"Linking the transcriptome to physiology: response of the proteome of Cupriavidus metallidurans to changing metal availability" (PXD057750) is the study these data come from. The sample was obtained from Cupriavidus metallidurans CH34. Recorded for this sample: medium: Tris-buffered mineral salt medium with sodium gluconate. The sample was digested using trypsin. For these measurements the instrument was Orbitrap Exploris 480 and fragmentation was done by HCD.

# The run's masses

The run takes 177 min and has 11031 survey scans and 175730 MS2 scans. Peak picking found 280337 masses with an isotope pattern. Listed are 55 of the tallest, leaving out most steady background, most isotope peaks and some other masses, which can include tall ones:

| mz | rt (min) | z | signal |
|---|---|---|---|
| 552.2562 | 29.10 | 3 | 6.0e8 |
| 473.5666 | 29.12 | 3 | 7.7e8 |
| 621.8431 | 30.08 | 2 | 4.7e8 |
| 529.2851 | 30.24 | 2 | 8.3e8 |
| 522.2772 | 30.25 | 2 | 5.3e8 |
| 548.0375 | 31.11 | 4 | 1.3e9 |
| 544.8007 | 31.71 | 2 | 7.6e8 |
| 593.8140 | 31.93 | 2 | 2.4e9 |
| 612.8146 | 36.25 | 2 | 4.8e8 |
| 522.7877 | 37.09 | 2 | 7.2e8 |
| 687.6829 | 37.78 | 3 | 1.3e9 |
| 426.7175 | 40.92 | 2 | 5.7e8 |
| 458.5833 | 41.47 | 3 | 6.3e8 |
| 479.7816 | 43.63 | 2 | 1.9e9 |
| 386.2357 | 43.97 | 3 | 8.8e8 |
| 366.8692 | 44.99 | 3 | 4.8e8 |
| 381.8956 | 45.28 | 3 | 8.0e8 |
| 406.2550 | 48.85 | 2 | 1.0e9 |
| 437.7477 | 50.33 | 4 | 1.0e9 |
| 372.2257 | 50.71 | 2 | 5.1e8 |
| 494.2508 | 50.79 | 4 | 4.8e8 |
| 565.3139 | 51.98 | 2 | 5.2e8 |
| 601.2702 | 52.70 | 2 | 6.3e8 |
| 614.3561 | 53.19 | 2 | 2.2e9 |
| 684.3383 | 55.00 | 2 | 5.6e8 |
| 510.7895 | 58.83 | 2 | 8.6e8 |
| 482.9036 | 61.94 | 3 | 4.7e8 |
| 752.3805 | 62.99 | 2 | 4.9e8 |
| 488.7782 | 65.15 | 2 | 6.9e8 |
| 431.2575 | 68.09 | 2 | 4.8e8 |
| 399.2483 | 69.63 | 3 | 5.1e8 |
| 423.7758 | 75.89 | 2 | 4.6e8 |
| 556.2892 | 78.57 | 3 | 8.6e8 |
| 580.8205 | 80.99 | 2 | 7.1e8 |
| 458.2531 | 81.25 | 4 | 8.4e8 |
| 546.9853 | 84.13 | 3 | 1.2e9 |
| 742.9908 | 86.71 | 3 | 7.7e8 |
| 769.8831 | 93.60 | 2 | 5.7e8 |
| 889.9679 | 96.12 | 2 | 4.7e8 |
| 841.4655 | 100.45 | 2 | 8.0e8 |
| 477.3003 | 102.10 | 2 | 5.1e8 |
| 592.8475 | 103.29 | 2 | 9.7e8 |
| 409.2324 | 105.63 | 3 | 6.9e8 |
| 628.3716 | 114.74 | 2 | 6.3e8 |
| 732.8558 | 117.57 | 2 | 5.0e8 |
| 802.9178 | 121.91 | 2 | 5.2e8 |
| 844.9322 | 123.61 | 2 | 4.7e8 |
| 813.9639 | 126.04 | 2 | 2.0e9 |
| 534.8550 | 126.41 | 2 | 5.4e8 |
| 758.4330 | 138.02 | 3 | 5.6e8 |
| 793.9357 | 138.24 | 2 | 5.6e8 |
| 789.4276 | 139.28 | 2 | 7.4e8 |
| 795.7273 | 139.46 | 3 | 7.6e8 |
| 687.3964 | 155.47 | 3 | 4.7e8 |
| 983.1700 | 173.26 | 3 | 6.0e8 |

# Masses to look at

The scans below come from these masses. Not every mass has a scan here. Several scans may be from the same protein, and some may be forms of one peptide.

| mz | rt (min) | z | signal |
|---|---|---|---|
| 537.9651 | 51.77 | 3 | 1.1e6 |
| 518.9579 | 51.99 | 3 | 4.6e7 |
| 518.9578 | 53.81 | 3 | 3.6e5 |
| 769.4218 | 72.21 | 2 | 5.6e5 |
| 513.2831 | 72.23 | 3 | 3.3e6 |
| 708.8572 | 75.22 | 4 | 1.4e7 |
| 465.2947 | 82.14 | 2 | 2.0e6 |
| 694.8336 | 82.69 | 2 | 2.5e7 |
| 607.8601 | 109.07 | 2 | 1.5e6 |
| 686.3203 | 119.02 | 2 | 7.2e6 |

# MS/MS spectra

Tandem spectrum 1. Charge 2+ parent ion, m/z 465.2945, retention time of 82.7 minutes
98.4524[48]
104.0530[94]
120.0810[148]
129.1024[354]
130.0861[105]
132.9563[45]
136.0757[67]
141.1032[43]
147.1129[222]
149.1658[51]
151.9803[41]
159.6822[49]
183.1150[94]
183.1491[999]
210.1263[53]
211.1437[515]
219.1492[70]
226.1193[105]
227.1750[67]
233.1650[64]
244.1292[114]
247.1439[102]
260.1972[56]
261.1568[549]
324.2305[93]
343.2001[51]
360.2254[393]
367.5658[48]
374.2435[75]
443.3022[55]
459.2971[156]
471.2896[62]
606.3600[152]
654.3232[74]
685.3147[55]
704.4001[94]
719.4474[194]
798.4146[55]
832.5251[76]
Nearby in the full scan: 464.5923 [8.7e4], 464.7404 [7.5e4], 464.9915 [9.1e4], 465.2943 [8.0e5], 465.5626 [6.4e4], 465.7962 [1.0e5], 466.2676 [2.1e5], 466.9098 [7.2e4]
Fragment matches:
| m/z | ion |
|---|---|
| 147.11 | y1+ |
| 261.16 | y2+ |
| 360.23 | y3+ |
| 459.30 | y4+ |
| 606.36 | y5+ |
| 719.45 | y6+ |
| 832.53 | y7+ |
| 211.14 | b2+ |
| 324.23 | b3+ |
| 471.29 | b4+ |
| 129.10 | y1-H2O+ |
| 130.09 | y1-NH3+ |
| 244.13 | y2-NH3+ |
| 343.20 | y3-NH3+ |
| 183.15 | a2+ |
| 443.30 | a4+ |
| 219.15 | int. FV-CO |
| 227.18 | int. LI |
| 247.14 | int. FV |
| 374.24 | int. LIF |
| 120.08 | imm F |
Candidate sequences:
  PLIFVVNK, 0.99
Protein: TRAP dicarboxylate transporter, DctP subunit (Rmet_1150, Q1LP90)

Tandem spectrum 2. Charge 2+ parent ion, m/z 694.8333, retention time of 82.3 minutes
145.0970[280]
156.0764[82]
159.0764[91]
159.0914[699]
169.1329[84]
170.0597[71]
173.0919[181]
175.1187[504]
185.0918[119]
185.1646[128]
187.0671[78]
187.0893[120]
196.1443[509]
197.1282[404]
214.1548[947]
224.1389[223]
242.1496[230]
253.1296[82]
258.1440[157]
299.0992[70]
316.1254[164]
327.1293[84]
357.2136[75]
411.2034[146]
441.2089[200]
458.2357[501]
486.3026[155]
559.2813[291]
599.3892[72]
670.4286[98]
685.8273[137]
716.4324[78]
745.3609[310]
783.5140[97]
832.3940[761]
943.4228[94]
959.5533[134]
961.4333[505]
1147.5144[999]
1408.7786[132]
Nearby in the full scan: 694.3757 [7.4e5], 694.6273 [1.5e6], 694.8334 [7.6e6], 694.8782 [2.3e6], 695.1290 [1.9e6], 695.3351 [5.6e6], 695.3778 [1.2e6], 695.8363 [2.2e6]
Fragment matches:
| m/z | ion |
|---|---|
| 175.12 | y1+ |
| 458.24 | y4+ |
| 559.28 | y5+ |
| 745.36 | y6+ |
| 832.39 | y7+ |
| 961.43 | y8+ |
| 1147.51 | y9+ |
| 242.15 | b2+ |
| 441.21 | y4-NH3+ |
| 943.42 | y8-H2O+ |
| 224.14 | b2-H2O+ |
| 411.20 | b3-NH3+ |
| 214.15 | a2+ |
| 685.83 | precursor-H2O++ |
| 159.09 | imm W |
Candidate sequences:
  QIWESWTPADR, 0.99
Protein: TRAP dicarboxylate transporter, DctP subunit (Rmet_1150, Q1LP90)

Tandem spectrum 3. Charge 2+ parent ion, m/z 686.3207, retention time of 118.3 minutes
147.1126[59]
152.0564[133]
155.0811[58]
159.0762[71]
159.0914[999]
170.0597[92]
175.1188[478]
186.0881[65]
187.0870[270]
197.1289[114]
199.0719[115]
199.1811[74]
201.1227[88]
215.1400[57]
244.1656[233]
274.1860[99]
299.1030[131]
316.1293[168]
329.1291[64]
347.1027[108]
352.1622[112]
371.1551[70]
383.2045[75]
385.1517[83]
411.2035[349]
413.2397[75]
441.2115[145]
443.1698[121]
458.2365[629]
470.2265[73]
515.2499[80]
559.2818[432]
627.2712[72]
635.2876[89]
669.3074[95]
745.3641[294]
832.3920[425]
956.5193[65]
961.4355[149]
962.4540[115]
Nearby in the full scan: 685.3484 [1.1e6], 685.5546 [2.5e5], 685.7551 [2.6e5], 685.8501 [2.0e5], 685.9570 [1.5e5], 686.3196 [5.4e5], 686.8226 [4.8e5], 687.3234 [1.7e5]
Against scan 2, the neutral mass is about 17.03 Da lighter. Shared peaks include scan 2's y1+, y4+, y5+, y6+, y7+ and y8+.
Fragment matches:
| m/z | ion |
|---|---|
| 175.12 | y1+ |
| 458.24 | y4+ |
| 559.28 | y5+ |
| 745.36 | y6+ |
| 832.39 | y7+ |
| 961.44 | y8+ |
| 411.20 | b3+ |
| 627.27 | b5+ |
| 441.21 | y4-NH3+ |
| 197.13 | a2+ |
| 383.20 | a3+ |
| 316.13 | int. WE |
| 159.09 | imm W |
Candidate sequences:
  (-17.03)-QIWESWTPADR, 0.99
Protein: TRAP dicarboxylate transporter, DctP subunit (Rmet_1150, Q1LP90)

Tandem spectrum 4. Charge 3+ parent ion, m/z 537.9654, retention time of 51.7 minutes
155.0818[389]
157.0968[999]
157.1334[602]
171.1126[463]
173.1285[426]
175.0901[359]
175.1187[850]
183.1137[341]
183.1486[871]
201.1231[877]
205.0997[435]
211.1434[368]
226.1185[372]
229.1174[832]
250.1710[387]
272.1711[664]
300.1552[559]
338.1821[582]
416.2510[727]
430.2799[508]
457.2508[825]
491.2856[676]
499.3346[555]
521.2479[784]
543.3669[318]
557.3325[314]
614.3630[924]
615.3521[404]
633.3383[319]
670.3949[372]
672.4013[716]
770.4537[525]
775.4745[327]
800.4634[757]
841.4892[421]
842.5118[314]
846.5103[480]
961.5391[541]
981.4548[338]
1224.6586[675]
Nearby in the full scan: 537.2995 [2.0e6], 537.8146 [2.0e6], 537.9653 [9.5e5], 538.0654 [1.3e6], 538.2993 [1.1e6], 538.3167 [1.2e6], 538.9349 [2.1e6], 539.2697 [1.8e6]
Fragment matches:
| m/z | ion |
|---|---|
| 175.12 | y1+ |
| 430.28 | y4+ |
| 543.37 | y5+ |
| 672.40 | y6+ |
| 800.46 | y7+ |
| 557.33 | y10++ |
Candidate sequences:
  QAAIDAGK(+57.02)QEIALAR, 0.35
  other, 0.65
Protein: TRAP dicarboxylate transporter, DctP subunit (Rmet_1150, Q1LP90), if the peptide is right

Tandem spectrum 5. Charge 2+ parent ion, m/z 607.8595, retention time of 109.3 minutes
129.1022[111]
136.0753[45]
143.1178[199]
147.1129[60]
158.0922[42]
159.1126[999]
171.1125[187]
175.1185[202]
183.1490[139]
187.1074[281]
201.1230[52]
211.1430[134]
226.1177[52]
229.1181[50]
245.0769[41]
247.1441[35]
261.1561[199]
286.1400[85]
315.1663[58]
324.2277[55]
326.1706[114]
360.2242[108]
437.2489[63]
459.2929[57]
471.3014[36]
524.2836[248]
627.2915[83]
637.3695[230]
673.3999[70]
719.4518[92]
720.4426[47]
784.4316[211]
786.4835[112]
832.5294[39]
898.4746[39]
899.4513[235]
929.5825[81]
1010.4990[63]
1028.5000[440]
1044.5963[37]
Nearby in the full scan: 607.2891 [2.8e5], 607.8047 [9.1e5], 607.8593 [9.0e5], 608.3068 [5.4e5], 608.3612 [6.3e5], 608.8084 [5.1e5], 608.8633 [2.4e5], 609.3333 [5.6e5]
Compared with scan 1, the neutral mass is about 285.13 Da heavier. The peaks in common include scan 1's y1+, y2+, y3+, y4+, y6+ and y7+.
Fragment matches:
| m/z | ion |
|---|---|
| 147.11 | y1+ |
| 261.16 | y2+ |
| 360.22 | y3+ |
| 459.29 | y4+ |
| 719.45 | y6+ |
| 832.53 | y7+ |
| 929.58 | y8+ |
| 171.11 | b2+ |
| 286.14 | b3+ |
| 129.10 | y1-H2O+ |
| 143.12 | a2+ |
| 324.23 | int. PLI |
| 326.17 | int. DPL |
Candidate sequences:
  VADPLIFVVNK, 0.99
Protein: TRAP dicarboxylate transporter, DctP subunit (Rmet_1150, Q1LP90)

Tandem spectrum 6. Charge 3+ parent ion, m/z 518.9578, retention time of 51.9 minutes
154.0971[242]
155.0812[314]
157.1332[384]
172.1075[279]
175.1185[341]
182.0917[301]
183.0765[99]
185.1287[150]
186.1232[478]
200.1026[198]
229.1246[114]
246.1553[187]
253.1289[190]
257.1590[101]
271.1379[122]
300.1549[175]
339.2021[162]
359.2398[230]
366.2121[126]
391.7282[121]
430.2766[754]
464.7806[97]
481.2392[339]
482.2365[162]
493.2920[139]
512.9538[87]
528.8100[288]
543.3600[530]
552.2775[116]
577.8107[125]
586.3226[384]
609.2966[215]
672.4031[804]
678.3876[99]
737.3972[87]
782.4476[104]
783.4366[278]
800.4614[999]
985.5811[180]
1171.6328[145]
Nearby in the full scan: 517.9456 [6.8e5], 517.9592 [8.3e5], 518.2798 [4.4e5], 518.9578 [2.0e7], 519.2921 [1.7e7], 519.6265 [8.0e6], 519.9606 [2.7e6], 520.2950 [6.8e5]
Fragment matches:
| m/z | ion |
|---|---|
| 175.12 | y1+ |
| 246.16 | y2+ |
| 359.24 | y3+ |
| 430.28 | y4+ |
| 543.36 | y5+ |
| 672.40 | y6+ |
| 800.46 | y7+ |
| 464.78 | y8++ |
| 985.58 | y9+ |
| 493.29 | y9++ |
| 528.81 | y10++ |
| 1171.63 | y11+ |
| 586.32 | y11++ |
| 678.39 | y13++ |
| 200.10 | b2+ |
| 271.14 | b3+ |
| 782.45 | y7-H2O+ |
| 783.44 | y7-NH3+ |
| 391.73 | y7-H2O++ |
| 577.81 | y11-NH3++ |
| 182.09 | b2-H2O+ |
| 183.08 | b2-NH3+ |
| 253.13 | b3-H2O+ |
| 366.21 | b4-H2O+ |
| 481.24 | b5-H2O+ |
| 552.28 | b6-H2O+ |
| 609.30 | b7-H2O+ |
| 737.40 | b8-H2O+ |
| 172.11 | a2+ |
| 512.95 | precursor-H2O+++ |
| 157.13 | int. AI-CO |
| 185.13 | int. AI |
| 186.12 | int. GK |
| 257.16 | int. KQ |
| 300.15 | int. AID |
Candidate sequences:
  QAAIDAGKQEIALAR, 0.99
Protein: TRAP dicarboxylate transporter, DctP subunit (Rmet_1150, Q1LP90)

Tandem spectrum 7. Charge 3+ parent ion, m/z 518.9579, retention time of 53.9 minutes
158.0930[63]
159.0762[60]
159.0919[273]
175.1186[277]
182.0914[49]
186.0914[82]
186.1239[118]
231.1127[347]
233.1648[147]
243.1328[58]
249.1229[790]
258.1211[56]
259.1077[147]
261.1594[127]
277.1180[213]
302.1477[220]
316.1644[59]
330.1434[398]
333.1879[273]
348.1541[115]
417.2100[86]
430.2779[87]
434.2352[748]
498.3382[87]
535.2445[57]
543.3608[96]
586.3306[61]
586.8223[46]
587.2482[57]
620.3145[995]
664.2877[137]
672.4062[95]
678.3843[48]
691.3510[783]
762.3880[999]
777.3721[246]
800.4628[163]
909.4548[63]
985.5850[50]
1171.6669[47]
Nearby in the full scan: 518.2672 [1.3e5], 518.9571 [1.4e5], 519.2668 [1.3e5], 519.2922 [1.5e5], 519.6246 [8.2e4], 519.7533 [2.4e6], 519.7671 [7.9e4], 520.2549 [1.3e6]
Same precursor as scan 6, but 2 min later. Recurring here: scan 6's y1+, y4+, y5+, y6+, y7+, y9+, y11++ and y13++.
Fragment matches:
| m/z | ion |
|---|---|
| 175.12 | y1+ |
| 430.28 | y4+ |
| 543.36 | y5+ |
| 672.41 | y6+ |
| 800.46 | y7+ |
| 985.59 | y9+ |
| 586.33 | y11++ |
| 678.38 | y13++ |
| 158.09 | y1-NH3+ |
| 182.09 | b2-H2O+ |
Candidate sequences:
  QAAIDAGKQEIALAR, 0.90
Protein: TRAP dicarboxylate transporter, DctP subunit (Rmet_1150, Q1LP90)
Apparently also in the isolation window: EFAAWTGTR, 2+, precursor 519.75. Ions: b2+ 277.12, y3+ 333.19, b3+ 348.15, y4+ 434.24, y5+ 620.31, y6+ 691.35, y7+ 762.39, y8+ 909.45

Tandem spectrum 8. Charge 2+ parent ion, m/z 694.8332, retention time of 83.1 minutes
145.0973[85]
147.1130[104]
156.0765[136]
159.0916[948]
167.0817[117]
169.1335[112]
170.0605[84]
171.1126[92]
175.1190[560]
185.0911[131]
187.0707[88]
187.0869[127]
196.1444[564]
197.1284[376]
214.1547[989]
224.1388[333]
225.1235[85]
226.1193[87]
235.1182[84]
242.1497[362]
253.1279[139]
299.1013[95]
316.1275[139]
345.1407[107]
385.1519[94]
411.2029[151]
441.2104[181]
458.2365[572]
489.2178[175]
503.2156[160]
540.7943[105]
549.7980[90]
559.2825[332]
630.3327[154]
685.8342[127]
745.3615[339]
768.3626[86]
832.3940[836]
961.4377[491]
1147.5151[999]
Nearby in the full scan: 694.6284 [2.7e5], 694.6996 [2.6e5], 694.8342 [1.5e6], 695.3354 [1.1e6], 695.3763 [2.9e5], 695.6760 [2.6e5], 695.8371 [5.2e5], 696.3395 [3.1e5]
Same precursor as scan 2. Recurring here: scan 2's b2+, y1+, y4+, y5+, y6+, y7+, y8+ and y9+.
Fragment matches:
| m/z | ion |
|---|---|
| 175.12 | y1+ |
| 458.24 | y4+ |
| 559.28 | y5+ |
| 745.36 | y6+ |
| 832.39 | y7+ |
| 961.44 | y8+ |
| 1147.52 | y9+ |
| 242.15 | b2+ |
| 441.21 | y4-NH3+ |
| 224.14 | b2-H2O+ |
| 225.12 | b2-NH3+ |
| 411.20 | b3-NH3+ |
| 214.15 | a2+ |
| 685.83 | precursor-H2O++ |
| 187.07 | int. AD |
| 316.13 | int. WE |
| 159.09 | imm W |
Candidate sequences:
  QIWESWTPADR, 0.99
Protein: TRAP dicarboxylate transporter, DctP subunit (Rmet_1150, Q1LP90)

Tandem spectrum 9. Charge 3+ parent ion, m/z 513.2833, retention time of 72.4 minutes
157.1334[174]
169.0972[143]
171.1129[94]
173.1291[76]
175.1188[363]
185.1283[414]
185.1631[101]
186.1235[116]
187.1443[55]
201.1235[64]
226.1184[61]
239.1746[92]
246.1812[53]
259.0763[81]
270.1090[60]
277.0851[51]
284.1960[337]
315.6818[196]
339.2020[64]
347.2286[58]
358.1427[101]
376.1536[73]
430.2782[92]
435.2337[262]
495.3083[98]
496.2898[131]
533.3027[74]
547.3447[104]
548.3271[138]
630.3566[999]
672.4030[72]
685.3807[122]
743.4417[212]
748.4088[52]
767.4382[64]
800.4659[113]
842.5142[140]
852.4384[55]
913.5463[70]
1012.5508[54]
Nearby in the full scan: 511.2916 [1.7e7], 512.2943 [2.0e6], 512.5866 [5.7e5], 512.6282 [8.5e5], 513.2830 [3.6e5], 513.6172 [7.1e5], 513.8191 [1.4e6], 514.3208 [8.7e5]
Against scan 6, this peptide measures about 17.02 Da lighter. The peaks in common include that scan's y1+, y4+, y6+ and y7+.
Fragment matches:
| m/z | ion |
|---|---|
| 175.12 | y1+ |
| 430.28 | y4+ |
| 672.40 | y6+ |
| 800.47 | y7+ |
| 226.12 | a3+ |
Candidate sequences:
  (-17.03)-QAAIDAGKQEIALAR, 0.90
Protein: TRAP dicarboxylate transporter, DctP subunit (Rmet_1150, Q1LP90)
Apparently also in the isolation window: LAVLPASSLR, 2+, precursor 513.82. Ions: b2+ 185.13, b3+ 284.20, y5+ 533.30, y6+ 630.36, y7+ 743.44, y8+ 842.51, y9+ 913.55

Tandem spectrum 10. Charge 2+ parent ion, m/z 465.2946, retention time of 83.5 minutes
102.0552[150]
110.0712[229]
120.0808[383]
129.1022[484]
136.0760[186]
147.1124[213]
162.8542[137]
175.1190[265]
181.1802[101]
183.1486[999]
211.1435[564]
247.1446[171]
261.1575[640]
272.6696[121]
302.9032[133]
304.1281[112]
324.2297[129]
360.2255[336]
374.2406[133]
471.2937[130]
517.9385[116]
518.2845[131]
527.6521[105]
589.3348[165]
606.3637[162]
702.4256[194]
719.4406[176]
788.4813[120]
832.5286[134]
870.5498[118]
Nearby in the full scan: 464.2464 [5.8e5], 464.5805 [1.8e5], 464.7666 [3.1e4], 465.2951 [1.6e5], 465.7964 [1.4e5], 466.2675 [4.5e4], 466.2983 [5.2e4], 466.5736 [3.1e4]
The same precursor as scan 1. The peaks in common include scan 1's b3+, b4+, y1+, y2+, y3+, y5+, y6+ and y7+.
Fragment matches:
| m/z | ion |
|---|---|
| 147.11 | y1+ |
| 261.16 | y2+ |
| 360.23 | y3+ |
| 606.36 | y5+ |
| 719.44 | y6+ |
| 832.53 | y7+ |
| 211.14 | b2+ |
| 324.23 | b3+ |
| 471.29 | b4+ |
| 129.10 | y1-H2O+ |
| 589.33 | y5-NH3+ |
| 702.43 | y6-NH3+ |
| 183.15 | a2+ |
| 247.14 | int. FV |
| 374.24 | int. LIF |
| 120.08 | imm F |
Candidate sequences:
  PLIFVVNK, 0.99
Protein: TRAP dicarboxylate transporter, DctP subunit (Rmet_1150, Q1LP90)

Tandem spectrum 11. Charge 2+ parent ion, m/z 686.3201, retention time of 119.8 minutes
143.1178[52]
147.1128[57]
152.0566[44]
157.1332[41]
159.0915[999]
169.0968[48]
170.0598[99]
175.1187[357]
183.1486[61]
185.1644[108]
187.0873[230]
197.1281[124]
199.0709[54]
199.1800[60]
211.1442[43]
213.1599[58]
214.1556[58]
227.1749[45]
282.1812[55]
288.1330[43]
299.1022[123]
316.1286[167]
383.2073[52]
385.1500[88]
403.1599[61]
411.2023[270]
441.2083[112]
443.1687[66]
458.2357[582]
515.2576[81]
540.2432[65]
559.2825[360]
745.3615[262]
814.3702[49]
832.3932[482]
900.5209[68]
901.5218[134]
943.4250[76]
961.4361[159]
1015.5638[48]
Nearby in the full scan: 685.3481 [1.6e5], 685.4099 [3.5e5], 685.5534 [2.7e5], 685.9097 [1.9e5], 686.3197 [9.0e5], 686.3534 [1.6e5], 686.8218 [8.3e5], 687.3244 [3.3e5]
Same precursor as scan 3, but 2 min later. The peaks in common include that scan's b3+, y1+, y4+, y5+, y6+, y7+ and y8+.
Fragment matches:
| m/z | ion |
|---|---|
| 175.12 | y1+ |
| 458.24 | y4+ |
| 559.28 | y5+ |
| 745.36 | y6+ |
| 832.39 | y7+ |
| 961.44 | y8+ |
| 411.20 | b3+ |
| 540.24 | b4+ |
| 441.21 | y4-NH3+ |
| 943.43 | y8-H2O+ |
| 197.13 | a2+ |
| 383.21 | a3+ |
| 169.10 | int. PA |
| 288.13 | int. WT |
| 316.13 | int. WE |
| 385.15 | int. WES-H2O |
| 403.16 | int. WES |
| 159.09 | imm W |
Candidate sequences:
  (-17.03)-QIWESWTPADR, 0.99
Protein: TRAP dicarboxylate transporter, DctP subunit (Rmet_1150, Q1LP90)

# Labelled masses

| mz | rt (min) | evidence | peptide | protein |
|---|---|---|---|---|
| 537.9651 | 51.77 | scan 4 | QAAIDAGK(+57.02)QEIALAR (only a guess) | TRAP dicarboxylate transporter, DctP subunit (Q1LP90), if the peptide is right |
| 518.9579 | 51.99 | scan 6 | QAAIDAGKQEIALAR | TRAP dicarboxylate transporter, DctP subunit (Q1LP90) |
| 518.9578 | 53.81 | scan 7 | QAAIDAGKQEIALAR | TRAP dicarboxylate transporter, DctP subunit (Q1LP90) |
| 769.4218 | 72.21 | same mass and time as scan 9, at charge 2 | (-17.03)-QAAIDAGKQEIALAR | TRAP dicarboxylate transporter, DctP subunit (Q1LP90) |
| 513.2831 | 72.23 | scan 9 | (-17.03)-QAAIDAGKQEIALAR | TRAP dicarboxylate transporter, DctP subunit (Q1LP90) |
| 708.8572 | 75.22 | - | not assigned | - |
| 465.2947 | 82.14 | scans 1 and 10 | PLIFVVNK | TRAP dicarboxylate transporter, DctP subunit (Q1LP90) |
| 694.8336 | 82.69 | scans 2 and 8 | QIWESWTPADR | TRAP dicarboxylate transporter, DctP subunit (Q1LP90) |
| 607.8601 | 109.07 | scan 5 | VADPLIFVVNK | TRAP dicarboxylate transporter, DctP subunit (Q1LP90) |
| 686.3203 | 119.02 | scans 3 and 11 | (-17.03)-QIWESWTPADR | TRAP dicarboxylate transporter, DctP subunit (Q1LP90) |

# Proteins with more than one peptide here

- Scans 1, 2, 3, 5, 6, 7, 8, 9, 10 and 11: 4 peptides of TRAP dicarboxylate transporter, DctP subunit (Rmet_1150, Q1LP90). These scans cover residues 240-261 and 266-280 of its 343 residues. Scan 4 may belong here too.